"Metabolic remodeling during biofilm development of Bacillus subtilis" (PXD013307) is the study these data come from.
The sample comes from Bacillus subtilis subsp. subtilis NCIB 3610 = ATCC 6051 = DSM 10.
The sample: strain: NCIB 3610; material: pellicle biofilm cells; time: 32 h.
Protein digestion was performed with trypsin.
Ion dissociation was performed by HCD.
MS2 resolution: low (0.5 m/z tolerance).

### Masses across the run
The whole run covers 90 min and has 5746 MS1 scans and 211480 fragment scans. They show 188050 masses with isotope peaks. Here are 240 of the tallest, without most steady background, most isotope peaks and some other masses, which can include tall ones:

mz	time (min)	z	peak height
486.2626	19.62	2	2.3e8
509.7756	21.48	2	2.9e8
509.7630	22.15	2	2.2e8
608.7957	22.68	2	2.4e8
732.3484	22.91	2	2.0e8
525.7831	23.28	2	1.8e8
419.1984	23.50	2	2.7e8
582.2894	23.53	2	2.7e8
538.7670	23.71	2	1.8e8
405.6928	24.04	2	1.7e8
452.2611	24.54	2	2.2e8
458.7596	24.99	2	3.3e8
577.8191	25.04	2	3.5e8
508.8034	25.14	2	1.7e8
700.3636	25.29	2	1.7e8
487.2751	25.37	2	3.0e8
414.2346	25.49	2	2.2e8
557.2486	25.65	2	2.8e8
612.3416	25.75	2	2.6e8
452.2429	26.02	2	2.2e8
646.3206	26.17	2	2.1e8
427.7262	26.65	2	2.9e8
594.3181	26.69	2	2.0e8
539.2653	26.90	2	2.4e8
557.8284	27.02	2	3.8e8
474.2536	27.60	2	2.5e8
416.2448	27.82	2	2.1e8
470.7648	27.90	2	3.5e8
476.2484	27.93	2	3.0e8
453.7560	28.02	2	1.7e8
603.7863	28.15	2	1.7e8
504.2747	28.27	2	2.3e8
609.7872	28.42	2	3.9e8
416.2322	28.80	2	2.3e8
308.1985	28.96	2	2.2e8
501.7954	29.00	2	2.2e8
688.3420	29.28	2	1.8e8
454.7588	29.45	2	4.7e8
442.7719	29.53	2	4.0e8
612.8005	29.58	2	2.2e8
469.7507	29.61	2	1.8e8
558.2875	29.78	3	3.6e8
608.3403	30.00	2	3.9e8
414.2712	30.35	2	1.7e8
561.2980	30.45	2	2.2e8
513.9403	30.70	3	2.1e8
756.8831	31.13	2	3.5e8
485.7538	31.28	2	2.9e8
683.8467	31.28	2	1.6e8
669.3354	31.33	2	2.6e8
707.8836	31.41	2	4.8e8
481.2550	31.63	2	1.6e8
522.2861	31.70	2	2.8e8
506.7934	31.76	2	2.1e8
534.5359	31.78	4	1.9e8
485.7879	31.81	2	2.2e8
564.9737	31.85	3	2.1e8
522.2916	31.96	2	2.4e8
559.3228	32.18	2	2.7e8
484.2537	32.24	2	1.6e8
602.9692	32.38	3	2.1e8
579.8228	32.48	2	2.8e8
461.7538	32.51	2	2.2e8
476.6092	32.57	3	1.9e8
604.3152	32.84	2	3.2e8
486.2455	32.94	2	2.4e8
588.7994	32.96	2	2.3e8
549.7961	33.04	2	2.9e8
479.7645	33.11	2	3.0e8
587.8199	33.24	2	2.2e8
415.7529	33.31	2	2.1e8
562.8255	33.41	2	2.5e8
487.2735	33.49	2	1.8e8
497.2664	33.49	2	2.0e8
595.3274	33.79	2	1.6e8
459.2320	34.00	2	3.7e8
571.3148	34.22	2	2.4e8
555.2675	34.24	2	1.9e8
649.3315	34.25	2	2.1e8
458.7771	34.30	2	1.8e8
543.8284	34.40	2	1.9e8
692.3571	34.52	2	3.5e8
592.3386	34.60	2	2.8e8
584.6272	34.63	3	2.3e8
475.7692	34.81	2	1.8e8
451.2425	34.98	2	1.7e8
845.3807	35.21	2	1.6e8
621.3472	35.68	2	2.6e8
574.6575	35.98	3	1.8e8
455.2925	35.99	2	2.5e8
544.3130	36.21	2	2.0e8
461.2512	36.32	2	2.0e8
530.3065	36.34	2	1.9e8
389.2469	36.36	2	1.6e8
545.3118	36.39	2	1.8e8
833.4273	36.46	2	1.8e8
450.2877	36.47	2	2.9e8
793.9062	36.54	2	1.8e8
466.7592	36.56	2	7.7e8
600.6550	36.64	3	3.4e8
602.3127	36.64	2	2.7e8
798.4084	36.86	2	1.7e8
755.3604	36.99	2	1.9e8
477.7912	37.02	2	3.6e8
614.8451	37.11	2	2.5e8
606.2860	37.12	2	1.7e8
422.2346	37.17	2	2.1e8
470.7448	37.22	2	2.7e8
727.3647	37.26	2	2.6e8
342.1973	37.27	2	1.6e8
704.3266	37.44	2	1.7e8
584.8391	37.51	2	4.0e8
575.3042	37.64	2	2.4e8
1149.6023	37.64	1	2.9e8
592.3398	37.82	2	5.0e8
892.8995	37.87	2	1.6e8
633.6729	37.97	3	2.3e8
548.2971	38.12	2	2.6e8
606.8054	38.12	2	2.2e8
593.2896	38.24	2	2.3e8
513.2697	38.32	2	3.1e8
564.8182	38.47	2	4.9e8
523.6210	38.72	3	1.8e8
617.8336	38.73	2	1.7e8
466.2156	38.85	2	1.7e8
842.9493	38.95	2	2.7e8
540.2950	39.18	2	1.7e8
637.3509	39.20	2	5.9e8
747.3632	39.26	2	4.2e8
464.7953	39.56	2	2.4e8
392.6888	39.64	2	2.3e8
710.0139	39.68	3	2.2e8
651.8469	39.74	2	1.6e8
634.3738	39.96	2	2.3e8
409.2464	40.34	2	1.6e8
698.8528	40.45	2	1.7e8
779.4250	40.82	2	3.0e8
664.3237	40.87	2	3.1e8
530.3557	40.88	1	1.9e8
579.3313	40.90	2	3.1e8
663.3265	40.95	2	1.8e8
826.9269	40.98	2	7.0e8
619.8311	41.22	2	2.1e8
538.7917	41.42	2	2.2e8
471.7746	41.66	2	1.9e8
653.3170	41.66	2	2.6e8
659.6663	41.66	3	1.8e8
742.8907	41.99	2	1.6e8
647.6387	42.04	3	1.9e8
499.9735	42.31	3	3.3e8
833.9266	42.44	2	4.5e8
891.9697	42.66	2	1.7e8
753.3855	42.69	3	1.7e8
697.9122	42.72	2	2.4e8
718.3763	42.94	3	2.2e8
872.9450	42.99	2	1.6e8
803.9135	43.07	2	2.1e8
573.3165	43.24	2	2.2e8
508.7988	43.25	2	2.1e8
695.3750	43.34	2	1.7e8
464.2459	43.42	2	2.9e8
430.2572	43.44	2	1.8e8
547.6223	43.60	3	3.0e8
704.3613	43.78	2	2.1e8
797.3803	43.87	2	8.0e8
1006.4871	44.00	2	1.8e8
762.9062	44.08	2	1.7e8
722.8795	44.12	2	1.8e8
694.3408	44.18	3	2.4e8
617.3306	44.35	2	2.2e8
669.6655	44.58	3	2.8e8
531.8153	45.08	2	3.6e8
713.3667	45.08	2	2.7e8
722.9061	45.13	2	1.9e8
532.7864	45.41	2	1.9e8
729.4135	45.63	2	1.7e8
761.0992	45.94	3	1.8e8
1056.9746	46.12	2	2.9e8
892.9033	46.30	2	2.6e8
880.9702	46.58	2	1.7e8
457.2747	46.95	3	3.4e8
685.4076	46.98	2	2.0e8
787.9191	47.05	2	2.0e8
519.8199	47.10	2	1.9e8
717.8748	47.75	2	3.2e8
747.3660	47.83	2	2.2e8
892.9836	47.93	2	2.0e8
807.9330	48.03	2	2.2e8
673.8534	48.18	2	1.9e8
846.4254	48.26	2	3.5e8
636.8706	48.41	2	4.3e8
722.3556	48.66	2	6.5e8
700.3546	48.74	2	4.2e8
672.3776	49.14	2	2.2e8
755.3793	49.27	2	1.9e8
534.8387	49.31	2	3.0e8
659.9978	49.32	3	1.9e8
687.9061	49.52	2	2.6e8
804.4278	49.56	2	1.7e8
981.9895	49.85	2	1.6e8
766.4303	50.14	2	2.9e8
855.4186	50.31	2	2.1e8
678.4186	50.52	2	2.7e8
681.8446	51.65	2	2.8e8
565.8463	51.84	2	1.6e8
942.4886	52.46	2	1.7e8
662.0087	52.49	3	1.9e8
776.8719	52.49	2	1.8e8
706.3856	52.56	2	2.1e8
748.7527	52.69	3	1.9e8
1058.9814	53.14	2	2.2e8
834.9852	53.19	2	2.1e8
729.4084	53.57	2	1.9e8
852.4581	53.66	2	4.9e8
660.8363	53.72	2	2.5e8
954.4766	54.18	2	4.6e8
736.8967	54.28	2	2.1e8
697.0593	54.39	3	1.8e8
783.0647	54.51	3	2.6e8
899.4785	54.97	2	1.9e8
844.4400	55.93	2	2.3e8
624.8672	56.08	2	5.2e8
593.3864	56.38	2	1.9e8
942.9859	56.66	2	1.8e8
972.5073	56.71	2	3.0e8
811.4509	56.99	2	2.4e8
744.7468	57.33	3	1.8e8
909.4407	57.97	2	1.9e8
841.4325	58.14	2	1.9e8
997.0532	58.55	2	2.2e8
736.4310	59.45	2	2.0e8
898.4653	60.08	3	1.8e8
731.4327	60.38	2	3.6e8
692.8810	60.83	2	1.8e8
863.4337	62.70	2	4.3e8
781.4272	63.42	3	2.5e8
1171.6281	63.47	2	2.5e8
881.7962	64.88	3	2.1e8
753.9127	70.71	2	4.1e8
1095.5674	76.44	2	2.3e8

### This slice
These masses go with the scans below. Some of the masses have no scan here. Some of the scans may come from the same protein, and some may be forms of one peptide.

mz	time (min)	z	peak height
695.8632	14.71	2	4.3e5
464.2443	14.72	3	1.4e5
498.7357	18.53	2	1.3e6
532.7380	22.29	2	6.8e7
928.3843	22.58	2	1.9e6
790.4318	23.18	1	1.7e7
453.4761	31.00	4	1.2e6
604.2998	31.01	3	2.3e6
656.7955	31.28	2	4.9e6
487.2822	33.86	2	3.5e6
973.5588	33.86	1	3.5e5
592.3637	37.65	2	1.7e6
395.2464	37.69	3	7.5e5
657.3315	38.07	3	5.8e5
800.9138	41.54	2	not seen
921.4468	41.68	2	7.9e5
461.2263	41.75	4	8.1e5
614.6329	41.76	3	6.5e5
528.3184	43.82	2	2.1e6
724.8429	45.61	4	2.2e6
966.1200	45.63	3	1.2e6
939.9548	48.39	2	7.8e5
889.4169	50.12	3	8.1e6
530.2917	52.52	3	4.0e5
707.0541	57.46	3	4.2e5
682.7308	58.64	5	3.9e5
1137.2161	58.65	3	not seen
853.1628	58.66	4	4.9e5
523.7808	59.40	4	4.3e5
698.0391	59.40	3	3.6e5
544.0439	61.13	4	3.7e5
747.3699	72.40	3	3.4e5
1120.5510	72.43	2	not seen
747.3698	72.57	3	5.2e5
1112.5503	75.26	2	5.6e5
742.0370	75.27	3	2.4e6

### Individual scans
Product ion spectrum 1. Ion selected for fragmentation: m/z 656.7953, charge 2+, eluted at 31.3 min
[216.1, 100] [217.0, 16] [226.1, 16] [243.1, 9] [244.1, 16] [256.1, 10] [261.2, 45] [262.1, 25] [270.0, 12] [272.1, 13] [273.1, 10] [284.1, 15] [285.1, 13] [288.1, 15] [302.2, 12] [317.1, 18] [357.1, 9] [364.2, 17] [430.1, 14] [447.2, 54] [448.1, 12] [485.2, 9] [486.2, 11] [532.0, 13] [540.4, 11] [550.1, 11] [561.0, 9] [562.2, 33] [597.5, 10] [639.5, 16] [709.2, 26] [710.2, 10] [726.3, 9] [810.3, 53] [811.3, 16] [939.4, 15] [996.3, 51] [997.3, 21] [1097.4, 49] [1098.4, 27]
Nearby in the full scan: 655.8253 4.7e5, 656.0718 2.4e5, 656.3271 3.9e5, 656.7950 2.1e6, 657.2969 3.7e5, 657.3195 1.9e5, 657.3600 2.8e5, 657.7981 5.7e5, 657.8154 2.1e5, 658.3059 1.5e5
Explained peaks:
  261.2 y2
  447.2 y3
  562.2 y4
  709.2 y5
  810.3 y6
  939.4 y7
  996.3 y8
  1097.4 y9
  216.1 b2
  317.1 b3
  243.1 y2-18
  244.1 y2-17
  430.1 y3-17
  540.4 y9-18^2
  357.1 b4-17
  485.2 b5-18
  486.2 b5-17
  448.1 y3 iso1
  710.2 y5 iso1
  811.3 y6 iso1
  997.3 y8 iso1
  1098.4 y9 iso1
Leading candidate: TNTGETFDWNK (firm)
Protein: Uncharacterized protein YdhF (ydhF, O05497)

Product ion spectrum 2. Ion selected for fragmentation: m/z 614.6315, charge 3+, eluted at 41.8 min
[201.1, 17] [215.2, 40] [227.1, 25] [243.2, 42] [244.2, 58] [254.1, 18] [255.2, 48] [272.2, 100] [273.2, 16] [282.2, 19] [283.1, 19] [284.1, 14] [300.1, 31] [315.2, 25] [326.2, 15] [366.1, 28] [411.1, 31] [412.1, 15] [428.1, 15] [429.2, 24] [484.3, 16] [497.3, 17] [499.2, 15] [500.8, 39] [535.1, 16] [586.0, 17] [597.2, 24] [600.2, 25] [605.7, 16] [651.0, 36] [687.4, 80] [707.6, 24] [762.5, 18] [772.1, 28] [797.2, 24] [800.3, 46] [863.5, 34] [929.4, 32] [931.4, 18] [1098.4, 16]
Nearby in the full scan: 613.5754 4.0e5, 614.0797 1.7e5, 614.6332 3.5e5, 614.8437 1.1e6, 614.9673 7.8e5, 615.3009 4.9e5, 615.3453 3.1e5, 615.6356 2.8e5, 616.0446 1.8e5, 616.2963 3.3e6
Explained peaks:
  535.1 y4
  797.2 y6
  1098.4 y9
  600.2 y10^2
  651.0 y11^2
  707.6 y12^2
  772.1 y13^2
  300.1 b2
  429.2 b3
  215.2 b3^2
  597.2 b10^2
  497.3 y8-18^2
  282.2 b2-18
  411.1 b3-18
  272.2 a2
Leading candidate: WIEITTSDVFDHNHK (firm)
Protein: Uncharacterized protein YdhF (ydhF, O05497)

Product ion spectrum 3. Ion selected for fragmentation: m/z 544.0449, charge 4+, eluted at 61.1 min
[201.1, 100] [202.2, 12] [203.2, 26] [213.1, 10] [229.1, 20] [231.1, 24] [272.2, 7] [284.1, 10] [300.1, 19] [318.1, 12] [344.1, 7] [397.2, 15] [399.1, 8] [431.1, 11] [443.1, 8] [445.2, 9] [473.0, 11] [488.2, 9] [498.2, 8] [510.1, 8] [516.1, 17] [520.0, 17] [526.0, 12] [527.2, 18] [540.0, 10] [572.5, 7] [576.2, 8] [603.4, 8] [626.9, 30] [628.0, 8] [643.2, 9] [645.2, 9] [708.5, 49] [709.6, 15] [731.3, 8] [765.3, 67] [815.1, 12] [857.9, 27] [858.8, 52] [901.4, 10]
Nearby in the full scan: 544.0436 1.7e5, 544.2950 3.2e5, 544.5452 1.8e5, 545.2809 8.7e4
Explained peaks:
  488.2 y4
  603.4 y5
  731.3 y6
  901.4 y8
  520.0 y9^2
  576.2 y10^2
  626.9 y11^2
  708.5 y12^2
  765.3 y13^2
  857.9 y15^2
  572.5 y15^3
  229.1 b2
  645.2 b6
  201.1 a2
Leading candidate: DITESVLYTLHAVKDEIAR (firm)
Protein: Uncharacterized protein YppE (yppE, P50833)

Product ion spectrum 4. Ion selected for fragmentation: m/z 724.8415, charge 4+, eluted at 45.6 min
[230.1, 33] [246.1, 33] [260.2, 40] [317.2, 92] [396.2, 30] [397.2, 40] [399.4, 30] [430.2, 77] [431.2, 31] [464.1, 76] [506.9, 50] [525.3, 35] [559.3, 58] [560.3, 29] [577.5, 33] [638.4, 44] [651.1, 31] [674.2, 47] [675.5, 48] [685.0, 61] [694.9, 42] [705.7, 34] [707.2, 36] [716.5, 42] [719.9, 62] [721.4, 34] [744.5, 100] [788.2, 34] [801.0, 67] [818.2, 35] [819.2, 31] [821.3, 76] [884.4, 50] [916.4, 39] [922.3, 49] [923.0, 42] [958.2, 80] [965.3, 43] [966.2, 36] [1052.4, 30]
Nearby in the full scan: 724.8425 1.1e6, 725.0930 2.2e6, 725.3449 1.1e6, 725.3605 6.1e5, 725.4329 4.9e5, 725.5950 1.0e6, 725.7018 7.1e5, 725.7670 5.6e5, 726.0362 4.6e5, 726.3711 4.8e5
Explained peaks:
  246.1 y2
  317.2 y3
  430.2 y4
  559.3 y5
  674.2 y6
  788.2 y7
  721.4 y13^2
  818.2 b7
  965.3 b8
  431.2 y4 iso1
Leading candidate: NSNHSYDFFETIKPAVEENDELAAR (good)
Protein: Uncharacterized protein YppE (yppE, P50833)

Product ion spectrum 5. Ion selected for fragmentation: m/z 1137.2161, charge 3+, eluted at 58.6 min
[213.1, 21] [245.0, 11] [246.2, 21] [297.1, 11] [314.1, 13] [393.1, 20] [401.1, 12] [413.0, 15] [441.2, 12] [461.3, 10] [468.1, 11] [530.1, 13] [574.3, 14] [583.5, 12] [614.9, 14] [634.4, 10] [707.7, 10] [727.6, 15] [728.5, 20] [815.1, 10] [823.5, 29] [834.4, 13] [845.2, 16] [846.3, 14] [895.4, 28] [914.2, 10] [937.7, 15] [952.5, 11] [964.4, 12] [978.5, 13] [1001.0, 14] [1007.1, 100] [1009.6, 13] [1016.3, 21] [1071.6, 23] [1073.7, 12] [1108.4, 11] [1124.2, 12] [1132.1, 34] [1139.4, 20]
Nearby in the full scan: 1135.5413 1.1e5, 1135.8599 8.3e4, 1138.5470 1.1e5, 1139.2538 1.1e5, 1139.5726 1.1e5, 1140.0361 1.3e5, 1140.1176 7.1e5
Explained peaks:
  246.2 y2
  393.1 y3
  823.5 y13^2
  845.2 b7
  895.4 y7-18
  1007.1 b16-18^2
  978.5 y15^2 or y23^3
  1016.3 b16^2 or y24^3
Leading candidate: LIHLRPDYSMIDYFHELTHDEEFDFVK (good)
Protein: Uncharacterized protein YdhF (ydhF, O05497)

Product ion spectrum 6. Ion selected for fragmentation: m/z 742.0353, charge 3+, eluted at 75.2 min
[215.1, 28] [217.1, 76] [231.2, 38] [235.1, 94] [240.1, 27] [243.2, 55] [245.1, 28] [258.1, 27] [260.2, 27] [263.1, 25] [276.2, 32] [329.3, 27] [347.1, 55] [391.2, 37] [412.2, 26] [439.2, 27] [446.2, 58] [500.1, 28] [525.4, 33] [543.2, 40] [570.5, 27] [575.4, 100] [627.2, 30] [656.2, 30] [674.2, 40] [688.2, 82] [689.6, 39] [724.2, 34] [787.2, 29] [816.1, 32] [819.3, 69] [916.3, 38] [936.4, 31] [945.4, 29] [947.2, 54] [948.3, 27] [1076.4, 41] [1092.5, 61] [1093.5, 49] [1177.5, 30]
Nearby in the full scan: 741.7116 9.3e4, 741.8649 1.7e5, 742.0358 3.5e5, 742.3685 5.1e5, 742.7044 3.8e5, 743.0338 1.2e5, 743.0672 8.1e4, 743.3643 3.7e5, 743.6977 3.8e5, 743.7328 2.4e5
Explained peaks:
  276.2 y2
  347.1 y3
  446.2 y4
  575.4 y5
  688.2 y6
  819.3 y7
  1076.4 y9
  1177.5 y10
  245.1 b2
  674.2 b6
  787.2 b7
  916.3 b8
  258.1 y2-18
  543.2 b5-18
  217.1 a2
  947.2 y8 or y16^2
Leading candidate: MLSQTLLEMTEQMIEVAEK (firm)
Protein: Uncharacterized protein YppE (yppE, P50833)

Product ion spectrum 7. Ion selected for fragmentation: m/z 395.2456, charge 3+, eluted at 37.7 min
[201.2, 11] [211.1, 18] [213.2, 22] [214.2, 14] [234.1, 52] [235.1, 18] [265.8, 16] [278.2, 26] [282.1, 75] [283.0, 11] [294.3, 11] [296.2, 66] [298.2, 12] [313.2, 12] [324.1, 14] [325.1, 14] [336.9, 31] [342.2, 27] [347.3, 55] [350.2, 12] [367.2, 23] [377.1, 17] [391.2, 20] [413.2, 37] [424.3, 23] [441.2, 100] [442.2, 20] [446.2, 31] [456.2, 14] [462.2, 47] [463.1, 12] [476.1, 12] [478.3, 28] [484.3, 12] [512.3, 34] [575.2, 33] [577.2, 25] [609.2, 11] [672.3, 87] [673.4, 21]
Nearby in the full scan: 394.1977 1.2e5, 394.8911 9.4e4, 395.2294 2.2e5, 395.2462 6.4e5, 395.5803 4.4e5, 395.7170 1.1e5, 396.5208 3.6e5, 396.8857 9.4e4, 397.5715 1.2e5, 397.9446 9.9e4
Explained peaks:
  278.2 y2
  391.2 y3
  462.2 y4
  575.2 y5
  672.3 y6
  336.9 y6^2
  342.2 b3
  441.2 b4
  512.3 b5
  324.1 b3-18
  325.1 b3-17
  442.2 b4 iso1
  463.1 y4 iso1
  673.4 y6 iso1
Leading candidate: KVNVAPIALMK (firm)
Protein: Uncharacterized protein YdhF (ydhF, O05497)

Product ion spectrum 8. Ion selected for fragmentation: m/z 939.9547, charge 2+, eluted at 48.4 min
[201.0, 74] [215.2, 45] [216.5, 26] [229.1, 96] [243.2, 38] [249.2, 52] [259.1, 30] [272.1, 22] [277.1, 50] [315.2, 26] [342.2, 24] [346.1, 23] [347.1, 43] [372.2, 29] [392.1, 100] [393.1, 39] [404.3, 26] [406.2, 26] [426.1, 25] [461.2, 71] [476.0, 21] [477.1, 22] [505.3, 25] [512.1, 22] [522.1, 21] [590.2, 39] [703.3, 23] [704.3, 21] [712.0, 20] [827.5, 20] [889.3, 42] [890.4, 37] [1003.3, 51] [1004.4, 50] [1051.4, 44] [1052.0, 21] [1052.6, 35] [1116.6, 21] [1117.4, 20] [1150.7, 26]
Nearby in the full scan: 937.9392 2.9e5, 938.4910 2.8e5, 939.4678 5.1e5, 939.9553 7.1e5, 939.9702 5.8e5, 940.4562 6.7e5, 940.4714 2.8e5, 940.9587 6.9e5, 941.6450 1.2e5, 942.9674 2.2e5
Explained peaks:
  347.1 y3
  404.3 y4
  461.2 y5
  590.2 y6
  703.3 y7
  889.3 y9
  1003.3 y10
  1116.6 y11
  229.1 b2
  392.1 b3
  505.3 b4
  259.1 y2-17
  201.0 a2
  477.1 a4
Leading candidate: DIYLEELNGELEGGAEK (firm)
Protein: Uncharacterized protein YdhF (ydhF, O05497)

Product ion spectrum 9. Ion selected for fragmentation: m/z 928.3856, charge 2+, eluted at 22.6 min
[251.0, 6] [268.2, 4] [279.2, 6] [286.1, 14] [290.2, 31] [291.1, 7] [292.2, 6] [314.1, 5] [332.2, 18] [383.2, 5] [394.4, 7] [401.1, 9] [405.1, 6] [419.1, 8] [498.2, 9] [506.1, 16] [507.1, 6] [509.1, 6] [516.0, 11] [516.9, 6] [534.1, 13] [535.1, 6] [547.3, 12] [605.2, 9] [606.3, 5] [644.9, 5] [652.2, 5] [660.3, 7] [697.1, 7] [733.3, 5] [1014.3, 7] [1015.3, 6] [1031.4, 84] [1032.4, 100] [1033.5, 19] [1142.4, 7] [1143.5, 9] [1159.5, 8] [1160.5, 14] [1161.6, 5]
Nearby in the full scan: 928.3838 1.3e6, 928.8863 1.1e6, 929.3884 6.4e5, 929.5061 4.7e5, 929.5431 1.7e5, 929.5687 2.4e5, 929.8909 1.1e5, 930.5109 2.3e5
Explained peaks:
  290.2 y2
  405.1 y3
  506.1 y4
  605.2 y5
  733.3 y6
  1031.4 y9
  1159.5 y10
  419.1 b4
  534.1 b5
  697.1 b6
  1014.3 y9-17
  1142.4 y10-17
  286.1 b3-18
  401.1 b4-18
  516.0 b5-18
  507.1 y4 iso1
Leading candidate: DSTDDYQPNSQVTDDR (firm)
Protein: Uncharacterized protein YdhF (ydhF, O05497)

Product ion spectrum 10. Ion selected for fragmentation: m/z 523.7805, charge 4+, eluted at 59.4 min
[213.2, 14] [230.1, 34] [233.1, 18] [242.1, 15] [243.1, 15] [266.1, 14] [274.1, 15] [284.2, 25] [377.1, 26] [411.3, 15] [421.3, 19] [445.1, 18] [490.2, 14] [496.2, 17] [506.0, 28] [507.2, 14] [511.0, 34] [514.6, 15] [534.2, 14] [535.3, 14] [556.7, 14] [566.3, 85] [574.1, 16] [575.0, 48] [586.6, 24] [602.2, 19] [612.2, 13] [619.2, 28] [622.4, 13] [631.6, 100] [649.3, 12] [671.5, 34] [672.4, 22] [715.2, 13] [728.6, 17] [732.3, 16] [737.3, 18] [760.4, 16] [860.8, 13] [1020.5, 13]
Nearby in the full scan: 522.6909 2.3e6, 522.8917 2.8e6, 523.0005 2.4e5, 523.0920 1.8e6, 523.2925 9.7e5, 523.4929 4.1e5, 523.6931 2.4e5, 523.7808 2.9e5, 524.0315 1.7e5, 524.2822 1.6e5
Explained peaks:
  284.2 y2
  534.2 y4
  671.5 y5
  1020.5 y8
  511.0 y8^2
  575.0 y9^2
  631.6 y10^2
  737.3 y12^2
  535.3 y13^3
  230.1 b2
  377.1 b3
  490.2 b4
  619.2 b5
  732.3 b6
  566.3 b14^3
  266.1 y2-18
  602.2 b5-17
Leading candidate: DNFLELVLQSYVHHIHK (firm)
Protein: Uncharacterized protein YppE (yppE, P50833)

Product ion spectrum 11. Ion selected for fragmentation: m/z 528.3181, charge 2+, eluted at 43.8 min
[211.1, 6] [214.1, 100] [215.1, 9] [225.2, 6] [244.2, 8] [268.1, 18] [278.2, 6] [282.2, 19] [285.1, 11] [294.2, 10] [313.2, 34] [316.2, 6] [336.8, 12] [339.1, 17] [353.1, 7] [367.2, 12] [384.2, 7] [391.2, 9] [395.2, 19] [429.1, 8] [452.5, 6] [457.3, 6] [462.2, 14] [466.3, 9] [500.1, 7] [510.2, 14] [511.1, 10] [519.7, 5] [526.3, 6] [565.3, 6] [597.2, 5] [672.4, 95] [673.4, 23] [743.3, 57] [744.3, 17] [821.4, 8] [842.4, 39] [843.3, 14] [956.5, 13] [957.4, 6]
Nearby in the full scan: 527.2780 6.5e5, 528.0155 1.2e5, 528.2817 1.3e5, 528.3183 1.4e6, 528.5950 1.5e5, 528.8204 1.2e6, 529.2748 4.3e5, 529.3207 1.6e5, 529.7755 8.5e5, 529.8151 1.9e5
Relative to scan 7, the neutral mass is about 128.09 Da lighter. Shared peaks include that scan's y2, y3, y4, y6 and y6^2. Shifted by that mass: that scan's b3 to 214.1 (b2 here), b4 to 313.2 (b3 here), b5 to 384.2 (b4 here).
Explained peaks:
  278.2 y2
  391.2 y3
  462.2 y4
  672.4 y6
  336.8 y6^2
  743.3 y7
  842.4 y8
  956.5 y9
  214.1 b2
  313.2 b3
  384.2 b4
  367.2 b4-17
  285.1 a3
  673.4 y6 iso1
  744.3 y7 iso1
  843.3 y8 iso1
  957.4 y9 iso1
Leading candidate: VNVAPIALMK (firm)
Protein: Uncharacterized protein YdhF (ydhF, O05497)

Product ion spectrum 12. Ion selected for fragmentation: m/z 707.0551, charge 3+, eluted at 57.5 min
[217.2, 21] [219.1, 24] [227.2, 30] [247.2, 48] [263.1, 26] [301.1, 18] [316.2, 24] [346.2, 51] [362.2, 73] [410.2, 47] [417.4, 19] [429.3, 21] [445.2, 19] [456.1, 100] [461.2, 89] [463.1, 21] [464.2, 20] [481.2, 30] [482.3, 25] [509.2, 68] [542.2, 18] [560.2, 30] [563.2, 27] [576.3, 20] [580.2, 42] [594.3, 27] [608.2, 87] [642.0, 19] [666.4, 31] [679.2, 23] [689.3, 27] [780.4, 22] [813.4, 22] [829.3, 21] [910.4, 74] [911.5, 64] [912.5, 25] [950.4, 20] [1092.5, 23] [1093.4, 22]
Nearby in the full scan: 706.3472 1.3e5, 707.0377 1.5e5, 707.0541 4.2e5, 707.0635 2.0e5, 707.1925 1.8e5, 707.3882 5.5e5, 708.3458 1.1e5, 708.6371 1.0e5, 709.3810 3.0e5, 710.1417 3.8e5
Explained peaks:
  666.4 y6
  813.4 y7
  910.4 y8
  642.0 y12^2
  227.2 b2
  1092.5 b11-18 or y10-18
Leading candidate: LLSVSHSLGDTVPFAIFTSK (good)
Protein: Spore coat protein Z (cotZ, Q08312)

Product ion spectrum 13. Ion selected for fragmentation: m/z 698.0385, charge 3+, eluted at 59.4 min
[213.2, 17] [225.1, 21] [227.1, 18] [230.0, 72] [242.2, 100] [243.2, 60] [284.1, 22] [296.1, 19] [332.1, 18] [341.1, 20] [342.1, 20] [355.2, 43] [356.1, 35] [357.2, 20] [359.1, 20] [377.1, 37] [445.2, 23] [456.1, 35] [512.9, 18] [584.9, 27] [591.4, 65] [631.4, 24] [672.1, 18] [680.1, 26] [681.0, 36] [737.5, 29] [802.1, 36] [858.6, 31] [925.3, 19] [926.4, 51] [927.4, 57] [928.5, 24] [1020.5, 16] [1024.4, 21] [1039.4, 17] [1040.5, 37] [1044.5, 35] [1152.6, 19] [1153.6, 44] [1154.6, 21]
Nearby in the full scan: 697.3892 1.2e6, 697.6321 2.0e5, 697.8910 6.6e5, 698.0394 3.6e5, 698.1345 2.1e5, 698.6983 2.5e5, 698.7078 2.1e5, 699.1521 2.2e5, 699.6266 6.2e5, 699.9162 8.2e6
The same neutral mass as scan 10, at another charge and at about the same time. Shared peaks include that scan's b2, b3, y2, y8, y10^2 and y12^2.
Explained peaks:
  284.1 y2
  1020.5 y8
  341.1 y8^3
  631.4 y10^2
  681.0 y11^2
  737.5 y12^2
  802.1 y13^2
  858.6 y14^2
  230.0 b2
  377.1 b3
  359.1 b3-18
Leading candidate: DNFLELVLQSYVHHIHK (firm)
Protein: Uncharacterized protein YppE (yppE, P50833)

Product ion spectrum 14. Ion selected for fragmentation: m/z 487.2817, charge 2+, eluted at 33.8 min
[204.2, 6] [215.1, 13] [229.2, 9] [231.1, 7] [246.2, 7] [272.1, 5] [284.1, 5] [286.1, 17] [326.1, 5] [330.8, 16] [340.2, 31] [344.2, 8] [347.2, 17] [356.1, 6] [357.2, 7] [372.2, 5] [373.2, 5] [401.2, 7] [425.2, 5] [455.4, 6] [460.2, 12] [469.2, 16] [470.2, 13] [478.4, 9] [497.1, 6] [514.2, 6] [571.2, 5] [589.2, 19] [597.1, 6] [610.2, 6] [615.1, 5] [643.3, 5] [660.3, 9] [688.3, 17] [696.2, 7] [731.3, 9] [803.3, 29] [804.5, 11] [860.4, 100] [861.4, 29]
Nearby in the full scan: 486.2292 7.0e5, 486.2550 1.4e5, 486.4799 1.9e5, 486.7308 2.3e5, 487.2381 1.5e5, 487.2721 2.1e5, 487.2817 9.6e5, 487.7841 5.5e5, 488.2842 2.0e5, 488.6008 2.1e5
Explained peaks:
  246.2 y2
  347.2 y3
  460.2 y4
  589.2 y5
  688.3 y6
  803.3 y7
  860.4 y8
  286.1 b3
  514.2 b5
  497.1 b5-17
  610.2 b6-17
  357.2 a4
  478.4 precursor-18^2
  804.5 y7 iso1
  861.4 y8 iso1
Leading candidate: IGDVELTVK (firm)
Protein: Uncharacterized protein YdhF (ydhF, O05497)

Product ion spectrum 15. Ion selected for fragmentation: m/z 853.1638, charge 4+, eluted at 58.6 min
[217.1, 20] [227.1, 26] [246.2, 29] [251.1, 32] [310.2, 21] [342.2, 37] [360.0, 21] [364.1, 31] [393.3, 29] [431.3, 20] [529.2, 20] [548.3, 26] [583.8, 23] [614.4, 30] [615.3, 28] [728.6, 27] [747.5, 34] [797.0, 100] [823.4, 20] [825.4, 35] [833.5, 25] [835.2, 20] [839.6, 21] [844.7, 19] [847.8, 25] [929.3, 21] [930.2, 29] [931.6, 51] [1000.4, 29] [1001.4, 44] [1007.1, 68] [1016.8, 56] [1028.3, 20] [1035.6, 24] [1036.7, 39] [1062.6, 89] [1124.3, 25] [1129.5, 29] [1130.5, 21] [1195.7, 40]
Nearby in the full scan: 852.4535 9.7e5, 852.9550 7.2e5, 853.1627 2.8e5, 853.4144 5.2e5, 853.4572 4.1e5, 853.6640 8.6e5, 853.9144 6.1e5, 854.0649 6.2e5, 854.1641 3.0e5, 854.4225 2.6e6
Same neutral mass as scan 5, at another charge and at about the same time. The peaks in common include that scan's y2, y3 and y13^2.
Explained peaks:
  246.2 y2
  393.3 y3
  1028.3 y8
  823.4 y13^2
  227.1 b2
  364.1 b3
  548.3 b9^2
  1007.1 b16-18^2
Leading candidate: LIHLRPDYSMIDYFHELTHDEEFDFVK (good)
Protein: Uncharacterized protein YdhF (ydhF, O05497)

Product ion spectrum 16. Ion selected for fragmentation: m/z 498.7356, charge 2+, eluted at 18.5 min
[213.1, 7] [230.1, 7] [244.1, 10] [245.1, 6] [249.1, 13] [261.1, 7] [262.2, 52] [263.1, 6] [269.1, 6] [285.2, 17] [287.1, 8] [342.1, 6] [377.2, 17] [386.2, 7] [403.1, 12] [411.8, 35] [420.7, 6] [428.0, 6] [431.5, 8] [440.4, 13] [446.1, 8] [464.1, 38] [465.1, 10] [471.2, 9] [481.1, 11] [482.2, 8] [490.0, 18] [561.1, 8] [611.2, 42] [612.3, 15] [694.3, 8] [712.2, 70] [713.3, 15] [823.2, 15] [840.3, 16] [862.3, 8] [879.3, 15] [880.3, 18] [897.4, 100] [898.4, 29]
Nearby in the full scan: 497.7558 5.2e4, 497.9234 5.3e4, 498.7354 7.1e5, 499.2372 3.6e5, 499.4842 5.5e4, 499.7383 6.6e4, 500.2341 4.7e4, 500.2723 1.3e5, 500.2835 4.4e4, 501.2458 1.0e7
Explained peaks:
  262.2 y2
  377.2 y3
  464.1 y4
  611.2 y5
  712.2 y6
  840.3 y7
  420.7 y7^2
  897.4 y8
  285.2 b3
  386.2 b4
  244.1 y2-18
  446.1 y4-18
  694.3 y6-18
  411.8 y7-18^2
  879.3 y8-18
  880.3 y8-17
  440.4 y8-18^2
  490.0 precursor-18^2
  465.1 y4 iso1
  612.3 y5 iso1
  713.3 y6 iso1
  898.4 y8 iso1
Leading candidate: VGQTFSDDK (firm)
Protein: Uncharacterized protein YdhF (ydhF, O05497)

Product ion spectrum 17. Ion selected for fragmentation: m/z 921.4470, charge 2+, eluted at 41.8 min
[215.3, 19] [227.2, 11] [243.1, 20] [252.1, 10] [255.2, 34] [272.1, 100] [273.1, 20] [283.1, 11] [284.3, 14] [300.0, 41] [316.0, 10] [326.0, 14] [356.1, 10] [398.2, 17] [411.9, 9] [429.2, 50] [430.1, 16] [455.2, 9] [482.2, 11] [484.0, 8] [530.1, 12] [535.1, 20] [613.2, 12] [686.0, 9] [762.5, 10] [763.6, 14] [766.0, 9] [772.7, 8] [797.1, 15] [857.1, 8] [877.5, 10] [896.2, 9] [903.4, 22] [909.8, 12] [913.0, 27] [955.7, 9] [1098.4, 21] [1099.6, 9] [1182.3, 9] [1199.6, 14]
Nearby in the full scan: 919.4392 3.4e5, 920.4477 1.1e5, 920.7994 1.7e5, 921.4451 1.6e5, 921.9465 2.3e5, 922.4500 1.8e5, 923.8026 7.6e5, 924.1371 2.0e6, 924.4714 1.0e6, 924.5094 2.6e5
The same neutral mass as scan 2, in a different charge state and at about the same time. The peaks in common include that scan's b2, b3, y4 and y9.
Explained peaks:
  284.3 y2
  398.2 y3
  535.1 y4
  896.2 y7
  1098.4 y9
  1199.6 y10
  300.0 b2
  429.2 b3
  272.1 a2
  430.1 b3 iso1
  1099.6 y9 iso1
Leading candidate: WIEITTSDVFDHNHK (firm)
Protein: Uncharacterized protein YdhF (ydhF, O05497)

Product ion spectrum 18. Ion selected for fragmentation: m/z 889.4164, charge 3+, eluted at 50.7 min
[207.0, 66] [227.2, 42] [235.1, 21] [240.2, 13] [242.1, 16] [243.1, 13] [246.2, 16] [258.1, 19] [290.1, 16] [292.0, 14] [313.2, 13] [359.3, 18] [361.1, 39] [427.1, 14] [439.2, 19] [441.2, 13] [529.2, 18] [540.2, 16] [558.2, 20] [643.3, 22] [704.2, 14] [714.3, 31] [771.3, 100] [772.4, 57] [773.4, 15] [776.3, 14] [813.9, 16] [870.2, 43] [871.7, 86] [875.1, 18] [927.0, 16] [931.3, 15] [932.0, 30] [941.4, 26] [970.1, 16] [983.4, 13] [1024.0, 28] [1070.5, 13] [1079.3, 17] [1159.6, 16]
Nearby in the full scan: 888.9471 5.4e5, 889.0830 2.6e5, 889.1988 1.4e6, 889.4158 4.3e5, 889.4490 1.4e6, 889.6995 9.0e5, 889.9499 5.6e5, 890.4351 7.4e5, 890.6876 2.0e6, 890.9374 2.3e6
Explained peaks: nothing assigned
Leading candidate: unknown

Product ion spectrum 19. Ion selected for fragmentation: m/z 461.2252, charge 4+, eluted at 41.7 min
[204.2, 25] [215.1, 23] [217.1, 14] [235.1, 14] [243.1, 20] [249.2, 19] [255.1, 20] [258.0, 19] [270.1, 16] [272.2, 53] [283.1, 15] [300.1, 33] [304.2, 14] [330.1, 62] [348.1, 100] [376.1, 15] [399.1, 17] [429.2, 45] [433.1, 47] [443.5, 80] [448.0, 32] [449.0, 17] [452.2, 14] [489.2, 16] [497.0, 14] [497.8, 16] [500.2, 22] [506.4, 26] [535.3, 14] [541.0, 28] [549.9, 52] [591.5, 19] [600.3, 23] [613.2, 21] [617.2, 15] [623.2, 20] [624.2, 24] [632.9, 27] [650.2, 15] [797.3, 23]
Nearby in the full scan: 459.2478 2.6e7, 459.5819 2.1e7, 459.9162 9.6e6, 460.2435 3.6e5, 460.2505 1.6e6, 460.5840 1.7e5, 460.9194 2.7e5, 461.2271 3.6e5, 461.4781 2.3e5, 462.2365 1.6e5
Same neutral mass as scan 2, at another charge and at about the same time. Recurring here: that scan's b2, b3, y4, y6 and y10^2.
Explained peaks:
  535.3 y4
  650.2 y5
  797.3 y6
  506.4 y8^2
  549.9 y9^2
  600.3 y10^2
  300.1 b2
  429.2 b3
  272.2 a2
Leading candidate: WIEITTSDVFDHNHK (firm)
Protein: Uncharacterized protein YdhF (ydhF, O05497)

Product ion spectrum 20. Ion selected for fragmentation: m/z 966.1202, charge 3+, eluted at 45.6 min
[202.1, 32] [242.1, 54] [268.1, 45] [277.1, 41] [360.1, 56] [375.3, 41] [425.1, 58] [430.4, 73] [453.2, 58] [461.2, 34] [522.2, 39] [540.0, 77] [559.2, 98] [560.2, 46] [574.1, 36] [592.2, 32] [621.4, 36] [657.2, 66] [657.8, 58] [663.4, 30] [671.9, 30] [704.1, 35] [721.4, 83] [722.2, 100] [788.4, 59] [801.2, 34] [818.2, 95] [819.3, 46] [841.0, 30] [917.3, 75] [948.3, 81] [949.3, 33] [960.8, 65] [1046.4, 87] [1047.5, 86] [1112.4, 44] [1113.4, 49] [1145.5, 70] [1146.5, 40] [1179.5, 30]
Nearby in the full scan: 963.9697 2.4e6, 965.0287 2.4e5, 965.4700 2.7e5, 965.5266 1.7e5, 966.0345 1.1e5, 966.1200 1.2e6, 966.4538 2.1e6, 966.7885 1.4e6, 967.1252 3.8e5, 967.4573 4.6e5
Same neutral mass as scan 4, at another charge and at about the same time. Shared peaks include that scan's b7, y5, y7 and y13^2.
Explained peaks:
  559.2 y5
  788.4 y7
  917.3 y8
  1046.4 y9
  1145.5 y10
  657.2 y12^2
  721.4 y13^2
  1179.5 y20^2
  202.1 b2
  453.2 b4
  818.2 b7
  1112.4 b9
  621.4 b10^2
  671.9 b11^2
  841.0 b14^2
  560.2 y5 iso1
  819.3 b7 iso1
  1146.5 y10 iso1
Leading candidate: NSNHSYDFFETIKPAVEENDELAAR (firm)
Protein: Uncharacterized protein YppE (yppE, P50833)

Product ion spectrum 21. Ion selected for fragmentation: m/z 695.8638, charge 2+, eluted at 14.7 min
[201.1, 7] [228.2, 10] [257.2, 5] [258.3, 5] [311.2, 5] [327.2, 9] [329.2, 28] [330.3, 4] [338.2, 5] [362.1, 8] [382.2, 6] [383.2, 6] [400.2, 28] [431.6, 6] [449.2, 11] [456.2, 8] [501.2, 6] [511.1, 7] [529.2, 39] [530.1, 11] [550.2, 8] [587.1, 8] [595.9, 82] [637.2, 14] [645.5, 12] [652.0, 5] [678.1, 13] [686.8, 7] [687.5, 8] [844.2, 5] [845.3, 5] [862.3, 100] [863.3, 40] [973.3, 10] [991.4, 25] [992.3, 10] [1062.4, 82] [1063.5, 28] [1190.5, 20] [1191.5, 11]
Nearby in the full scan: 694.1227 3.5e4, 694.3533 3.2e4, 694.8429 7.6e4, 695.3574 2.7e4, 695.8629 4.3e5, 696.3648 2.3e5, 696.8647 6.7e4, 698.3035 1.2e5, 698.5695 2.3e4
Explained peaks:
  362.1 y3
  449.2 y4
  550.2 y5
  637.2 y6
  862.3 y8
  431.6 y8^2
  991.4 y9
  1062.4 y10
  1190.5 y11
  595.9 y11^2
  645.5 y12^2
  201.1 b2
  329.2 b3
  400.2 b4
  529.2 b5
  257.2 y2-18
  844.2 y8-18
  973.3 y9-18
  311.2 b3-18
  382.2 b4-18
  511.1 b5-18
  501.2 a5
  686.8 precursor-18^2
  530.1 b5 iso1
  863.3 y8 iso1
  992.3 y9 iso1
  1063.5 y10 iso1
  1191.5 y11 iso1
Leading candidate: TVKAEPQSTSSQK (firm)
Protein: Uncharacterized protein YdhF (ydhF, O05497)

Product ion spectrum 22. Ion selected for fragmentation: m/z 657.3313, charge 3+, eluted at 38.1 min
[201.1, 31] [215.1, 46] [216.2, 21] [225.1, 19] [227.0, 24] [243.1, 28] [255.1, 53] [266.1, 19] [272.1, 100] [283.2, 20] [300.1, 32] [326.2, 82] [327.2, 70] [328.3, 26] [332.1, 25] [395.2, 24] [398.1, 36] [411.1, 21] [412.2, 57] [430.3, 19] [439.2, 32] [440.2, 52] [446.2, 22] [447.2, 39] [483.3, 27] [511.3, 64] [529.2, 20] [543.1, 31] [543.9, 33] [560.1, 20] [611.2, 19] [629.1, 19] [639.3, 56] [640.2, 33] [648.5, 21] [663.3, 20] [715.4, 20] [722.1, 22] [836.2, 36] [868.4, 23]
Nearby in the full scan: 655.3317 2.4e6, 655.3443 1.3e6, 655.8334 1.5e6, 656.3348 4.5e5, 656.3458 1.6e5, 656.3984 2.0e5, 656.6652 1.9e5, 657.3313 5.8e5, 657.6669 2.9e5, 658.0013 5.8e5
Compared with scan 17, the neutral mass is about 128.09 Da heavier. The peaks in common include that scan's b2. Shifted by that mass: scan 17's y2 to 412.2 (y3 here), y4 to 663.3 (y5 here).
Explained peaks:
  412.2 y3
  663.3 y5
  332.1 y5^2
  836.2 y14^2
  300.1 b2
  395.2 y3-17
  411.1 b3-18
  272.1 a2
Leading candidate: WIEITTSDVFDHNHKK (tentative)
Protein: Uncharacterized protein YdhF (ydhF, O05497), if the peptide is right

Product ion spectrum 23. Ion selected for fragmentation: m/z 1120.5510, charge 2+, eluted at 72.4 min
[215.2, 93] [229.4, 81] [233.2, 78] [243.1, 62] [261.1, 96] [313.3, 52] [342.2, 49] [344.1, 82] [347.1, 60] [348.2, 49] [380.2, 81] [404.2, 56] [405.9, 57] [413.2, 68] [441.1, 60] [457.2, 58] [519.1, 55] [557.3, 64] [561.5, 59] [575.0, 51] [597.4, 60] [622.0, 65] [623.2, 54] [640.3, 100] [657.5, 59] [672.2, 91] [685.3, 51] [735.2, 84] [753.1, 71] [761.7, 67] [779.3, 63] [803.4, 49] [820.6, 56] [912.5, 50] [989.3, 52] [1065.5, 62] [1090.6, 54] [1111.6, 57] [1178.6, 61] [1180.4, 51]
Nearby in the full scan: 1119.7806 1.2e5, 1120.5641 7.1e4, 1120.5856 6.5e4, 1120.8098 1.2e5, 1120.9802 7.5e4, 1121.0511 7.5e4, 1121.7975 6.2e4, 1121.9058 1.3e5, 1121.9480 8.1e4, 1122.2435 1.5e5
Compared with scan 6, this peptide measures about 16.00 Da heavier. Recurring here: that scan's y3. Shifted by that mass: scan 6's b2 to 261.1, b7 to 803.4.
Explained peaks:
  347.1 y3
  261.1 b2
  803.4 b7
  243.1 b2-18
  233.2 a2
  1111.6 precursor-18^2
Leading candidate: M[Oxidation]LSQTLLEMTEQMIEVAEK (good)
Protein: Uncharacterized protein YppE (yppE, P50833)

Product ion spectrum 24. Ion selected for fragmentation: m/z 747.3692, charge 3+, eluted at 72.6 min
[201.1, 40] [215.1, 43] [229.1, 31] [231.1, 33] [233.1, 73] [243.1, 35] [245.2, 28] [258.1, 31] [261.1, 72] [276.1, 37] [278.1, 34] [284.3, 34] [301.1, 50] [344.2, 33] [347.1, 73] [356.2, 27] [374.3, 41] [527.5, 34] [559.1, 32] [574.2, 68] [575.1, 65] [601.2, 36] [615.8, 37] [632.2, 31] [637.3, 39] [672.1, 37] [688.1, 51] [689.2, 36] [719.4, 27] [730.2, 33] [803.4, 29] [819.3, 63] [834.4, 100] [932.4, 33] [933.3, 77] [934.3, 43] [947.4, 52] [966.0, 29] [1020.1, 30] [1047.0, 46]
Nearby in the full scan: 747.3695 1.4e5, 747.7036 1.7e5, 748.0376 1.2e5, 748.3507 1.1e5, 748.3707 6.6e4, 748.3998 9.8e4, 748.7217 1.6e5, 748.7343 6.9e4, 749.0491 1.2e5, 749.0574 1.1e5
The same neutral mass as scan 23, at another charge and at about the same time. The peaks in common include scan 23's b2, b7 and y3.
Explained peaks:
  276.1 y2
  347.1 y3
  819.3 y7
  947.4 y8
  719.4 y12^2
  1047.0 y18^2
  261.1 b2
  803.4 b7
  932.4 b8
  243.1 b2-18
  233.1 a2
Leading candidate: M[Oxidation]LSQTLLEMTEQMIEVAEK (firm)
Protein: Uncharacterized protein YppE (yppE, P50833)

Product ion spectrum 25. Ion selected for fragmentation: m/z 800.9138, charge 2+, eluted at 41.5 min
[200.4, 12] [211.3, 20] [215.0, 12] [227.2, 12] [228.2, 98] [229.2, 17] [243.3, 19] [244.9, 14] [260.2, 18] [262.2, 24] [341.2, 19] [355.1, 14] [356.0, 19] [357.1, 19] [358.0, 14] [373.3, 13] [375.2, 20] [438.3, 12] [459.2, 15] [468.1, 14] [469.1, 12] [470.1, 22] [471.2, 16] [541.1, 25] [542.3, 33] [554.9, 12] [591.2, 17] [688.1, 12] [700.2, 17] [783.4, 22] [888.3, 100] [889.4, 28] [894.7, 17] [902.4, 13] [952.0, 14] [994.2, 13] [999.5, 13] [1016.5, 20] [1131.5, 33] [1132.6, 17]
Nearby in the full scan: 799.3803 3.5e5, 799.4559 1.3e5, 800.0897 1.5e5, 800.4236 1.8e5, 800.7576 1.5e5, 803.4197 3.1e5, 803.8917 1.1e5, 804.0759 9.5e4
Explained peaks:
  262.2 y2
  375.2 y3
  591.2 y5
  888.3 y8
  1016.5 y9
  1131.5 y10
  228.2 b2
  341.2 b3
  470.1 b4
  999.5 y9-17
  889.4 y8 iso1
  1132.6 y10 iso1
Leading candidate: LNIEDQPSLSELSR (firm)
Protein: Regulatory protein RapC (rapC, P94415)

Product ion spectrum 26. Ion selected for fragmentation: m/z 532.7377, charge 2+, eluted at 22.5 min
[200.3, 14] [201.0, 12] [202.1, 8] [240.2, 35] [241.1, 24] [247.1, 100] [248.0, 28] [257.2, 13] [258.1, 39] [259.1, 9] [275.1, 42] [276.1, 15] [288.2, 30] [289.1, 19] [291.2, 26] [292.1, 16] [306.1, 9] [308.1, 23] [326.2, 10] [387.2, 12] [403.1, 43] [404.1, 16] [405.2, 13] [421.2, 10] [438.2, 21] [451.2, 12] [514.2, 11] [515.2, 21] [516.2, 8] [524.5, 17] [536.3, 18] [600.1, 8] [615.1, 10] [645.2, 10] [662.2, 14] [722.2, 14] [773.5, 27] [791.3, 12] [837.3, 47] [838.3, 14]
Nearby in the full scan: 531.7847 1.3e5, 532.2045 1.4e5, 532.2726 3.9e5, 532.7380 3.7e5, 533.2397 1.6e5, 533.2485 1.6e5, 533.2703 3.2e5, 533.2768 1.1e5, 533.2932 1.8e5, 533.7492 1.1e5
Explained peaks: nothing assigned
Leading candidate: no confident match

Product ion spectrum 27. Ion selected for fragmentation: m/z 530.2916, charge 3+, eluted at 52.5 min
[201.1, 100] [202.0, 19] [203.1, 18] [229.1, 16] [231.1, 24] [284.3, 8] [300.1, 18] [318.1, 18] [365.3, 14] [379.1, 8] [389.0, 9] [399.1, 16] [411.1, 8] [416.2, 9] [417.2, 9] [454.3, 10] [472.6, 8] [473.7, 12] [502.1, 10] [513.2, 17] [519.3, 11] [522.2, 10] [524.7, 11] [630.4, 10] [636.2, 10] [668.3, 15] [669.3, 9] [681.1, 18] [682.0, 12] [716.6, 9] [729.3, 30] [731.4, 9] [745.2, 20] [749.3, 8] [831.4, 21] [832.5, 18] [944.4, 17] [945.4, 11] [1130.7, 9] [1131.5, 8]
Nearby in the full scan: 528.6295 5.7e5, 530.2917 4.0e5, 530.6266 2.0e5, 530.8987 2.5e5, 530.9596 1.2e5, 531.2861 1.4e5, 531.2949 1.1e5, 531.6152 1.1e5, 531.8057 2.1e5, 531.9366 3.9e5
Explained peaks:
  284.3 y5^2
  668.3 y6
  831.4 y7
  416.2 y7^2
  944.4 y8
  472.6 y8^2
  522.2 y9^2
  1130.7 y10
  630.4 y11^2
  681.1 y12^2
  300.1 y3-17
  513.2 y9-18^2
  201.1 a2
  229.1 b2 or y2-17
  454.3 y4 or y12^3
  945.4 y8 iso1
Leading candidate: DITESVLYTLHAVK (firm)
Protein: Uncharacterized protein YppE (yppE, P50833)

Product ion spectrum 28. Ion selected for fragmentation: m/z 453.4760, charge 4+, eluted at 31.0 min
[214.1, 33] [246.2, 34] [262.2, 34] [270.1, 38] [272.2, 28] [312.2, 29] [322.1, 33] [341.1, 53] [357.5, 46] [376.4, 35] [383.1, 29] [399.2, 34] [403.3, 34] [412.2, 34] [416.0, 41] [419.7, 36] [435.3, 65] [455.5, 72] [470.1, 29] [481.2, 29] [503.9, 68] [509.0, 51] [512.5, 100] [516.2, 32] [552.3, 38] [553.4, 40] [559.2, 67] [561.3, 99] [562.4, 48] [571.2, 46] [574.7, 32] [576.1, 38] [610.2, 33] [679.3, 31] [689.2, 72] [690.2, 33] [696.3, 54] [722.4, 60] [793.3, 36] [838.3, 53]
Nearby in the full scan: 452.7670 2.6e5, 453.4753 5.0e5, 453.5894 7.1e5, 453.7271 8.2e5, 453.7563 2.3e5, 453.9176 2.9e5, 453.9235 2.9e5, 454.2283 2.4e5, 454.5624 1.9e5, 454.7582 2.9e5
Explained peaks:
  262.2 y2
  399.2 y3
  470.1 y4
  838.3 y8
  455.5 y9^2
  512.5 y10^2
  576.1 b6
  689.2 b7
  574.7 b12^2
  690.2 b7 iso1
Leading candidate: SGNLGFIVNASSGHAHDK (firm)
Protein: Uncharacterized protein YdhF (ydhF, O05497)

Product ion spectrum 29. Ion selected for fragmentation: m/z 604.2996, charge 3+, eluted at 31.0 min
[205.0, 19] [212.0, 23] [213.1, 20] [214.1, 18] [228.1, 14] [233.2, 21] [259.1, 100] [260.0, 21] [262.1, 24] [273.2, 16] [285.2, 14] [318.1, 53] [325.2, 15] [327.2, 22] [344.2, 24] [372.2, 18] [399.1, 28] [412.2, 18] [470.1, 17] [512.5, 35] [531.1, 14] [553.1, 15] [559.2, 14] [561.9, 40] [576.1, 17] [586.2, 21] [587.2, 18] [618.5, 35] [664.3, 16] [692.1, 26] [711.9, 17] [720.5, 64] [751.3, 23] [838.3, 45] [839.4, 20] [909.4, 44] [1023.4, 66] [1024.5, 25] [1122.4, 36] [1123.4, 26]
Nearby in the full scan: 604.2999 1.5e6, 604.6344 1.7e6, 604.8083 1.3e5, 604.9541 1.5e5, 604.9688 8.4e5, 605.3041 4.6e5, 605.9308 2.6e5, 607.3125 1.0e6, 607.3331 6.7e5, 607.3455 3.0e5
Same neutral mass as scan 28, in a different charge state and at about the same time. Recurring here: that scan's y2, y3, y4, y8 and y10^2.
Explained peaks:
  262.1 y2
  399.1 y3
  470.1 y4
  664.3 y6
  751.3 y7
  838.3 y8
  909.4 y9
  1023.4 y10
  512.5 y10^2
  1122.4 y11
  561.9 y11^2
  618.5 y12^2
  692.1 y13^2
  720.5 y14^2
  259.1 b3
  372.2 b4
  531.1 b11^2
  412.2 b5-17
  559.2 b6-17
  839.4 y8 iso1
  1024.5 y10 iso1
  1123.4 y11 iso1
Leading candidate: SGNLGFIVNASSGHAHDK (firm)
Protein: Uncharacterized protein YdhF (ydhF, O05497)

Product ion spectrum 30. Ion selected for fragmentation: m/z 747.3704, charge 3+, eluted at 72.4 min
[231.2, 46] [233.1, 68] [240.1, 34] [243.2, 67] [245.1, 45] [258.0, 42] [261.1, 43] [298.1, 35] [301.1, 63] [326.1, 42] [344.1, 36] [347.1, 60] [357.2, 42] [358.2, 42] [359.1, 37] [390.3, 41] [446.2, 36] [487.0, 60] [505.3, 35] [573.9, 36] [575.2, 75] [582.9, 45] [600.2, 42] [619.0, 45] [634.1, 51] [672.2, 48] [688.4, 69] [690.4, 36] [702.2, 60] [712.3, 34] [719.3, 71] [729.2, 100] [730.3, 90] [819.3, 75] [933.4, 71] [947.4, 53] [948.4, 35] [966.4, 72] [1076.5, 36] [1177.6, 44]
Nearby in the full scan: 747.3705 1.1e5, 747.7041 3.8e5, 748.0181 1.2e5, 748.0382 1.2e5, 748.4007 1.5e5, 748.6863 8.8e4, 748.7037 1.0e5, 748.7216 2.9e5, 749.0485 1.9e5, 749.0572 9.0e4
Same precursor as scan 24 and at about the same time. The peaks in common include scan 24's b2, y3, y7, y8 and y12^2.
Explained peaks:
  347.1 y3
  446.2 y4
  575.2 y5
  688.4 y6
  819.3 y7
  947.4 y8
  1076.5 y9
  1177.6 y10
  719.3 y12^2
  261.1 b2
  690.4 b6
  582.9 b10^2
  573.9 b10-18^2
  233.1 a2
  948.4 y8 iso1
Leading candidate: M[Oxidation]LSQTLLEMTEQMIEVAEK (firm)
Protein: Uncharacterized protein YppE (yppE, P50833)

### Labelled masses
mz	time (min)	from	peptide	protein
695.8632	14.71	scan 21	TVKAEPQSTSSQK	ydhF
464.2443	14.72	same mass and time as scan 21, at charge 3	TVKAEPQSTSSQK	ydhF
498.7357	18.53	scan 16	VGQTFSDDK	ydhF
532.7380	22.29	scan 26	no label	-
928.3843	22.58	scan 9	DSTDDYQPNSQVTDDR	ydhF
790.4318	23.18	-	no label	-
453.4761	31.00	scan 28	SGNLGFIVNASSGHAHDK	ydhF
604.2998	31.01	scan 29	SGNLGFIVNASSGHAHDK	ydhF
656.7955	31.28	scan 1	TNTGETFDWNK	ydhF
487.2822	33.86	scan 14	IGDVELTVK	ydhF
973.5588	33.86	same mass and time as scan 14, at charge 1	IGDVELTVK	ydhF
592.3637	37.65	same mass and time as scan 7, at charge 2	KVNVAPIALMK	ydhF
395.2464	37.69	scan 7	KVNVAPIALMK	ydhF
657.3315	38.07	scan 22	WIEITTSDVFDHNHKK (uncertain)	ydhF, if the peptide is right
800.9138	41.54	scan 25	LNIEDQPSLSELSR	rapC
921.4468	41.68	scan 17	WIEITTSDVFDHNHK	ydhF
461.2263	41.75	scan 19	WIEITTSDVFDHNHK	ydhF
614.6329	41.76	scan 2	WIEITTSDVFDHNHK	ydhF
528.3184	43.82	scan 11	VNVAPIALMK	ydhF
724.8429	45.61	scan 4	NSNHSYDFFETIKPAVEENDELAAR	yppE
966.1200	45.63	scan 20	NSNHSYDFFETIKPAVEENDELAAR	yppE
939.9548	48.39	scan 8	DIYLEELNGELEGGAEK	ydhF
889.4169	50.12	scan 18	no label	-
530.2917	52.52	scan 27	DITESVLYTLHAVK	yppE
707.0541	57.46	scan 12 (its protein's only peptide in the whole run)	LLSVSHSLGDTVPFAIFTSK	cotZ (rests on one peptide)
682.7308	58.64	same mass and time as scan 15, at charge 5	LIHLRPDYSMIDYFHELTHDEEFDFVK	ydhF
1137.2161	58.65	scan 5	LIHLRPDYSMIDYFHELTHDEEFDFVK	ydhF
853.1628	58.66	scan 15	LIHLRPDYSMIDYFHELTHDEEFDFVK	ydhF
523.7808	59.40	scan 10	DNFLELVLQSYVHHIHK	yppE
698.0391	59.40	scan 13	DNFLELVLQSYVHHIHK	yppE
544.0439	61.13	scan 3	DITESVLYTLHAVKDEIAR	yppE
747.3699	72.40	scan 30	M[Oxidation]LSQTLLEMTEQMIEVAEK	yppE
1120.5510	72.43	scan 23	M[Oxidation]LSQTLLEMTEQMIEVAEK	yppE
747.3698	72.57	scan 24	M[Oxidation]LSQTLLEMTEQMIEVAEK	yppE
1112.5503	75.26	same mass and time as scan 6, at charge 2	MLSQTLLEMTEQMIEVAEK	yppE
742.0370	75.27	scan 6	MLSQTLLEMTEQMIEVAEK	yppE

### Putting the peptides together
- Scans 1, 2, 5, 7, 8, 9, 11, 14, 15, 16, 17, 19, 21, 28 and 29: 11 peptides of Uncharacterized protein YdhF (ydhF, O05497). These scans cover residues 33-61, 66-74, 91-99, 103-129, 141-197 and 210-224 of its 236 residues. Scan 22 may belong here too.
- Scans 3, 4, 6, 10, 13, 20, 23, 24, 27 and 30: 5 peptides of Uncharacterized protein YppE (yppE, P50833). These scans cover residues 1-19, 29-53, 80-96 and 101-119 of its 123 residues.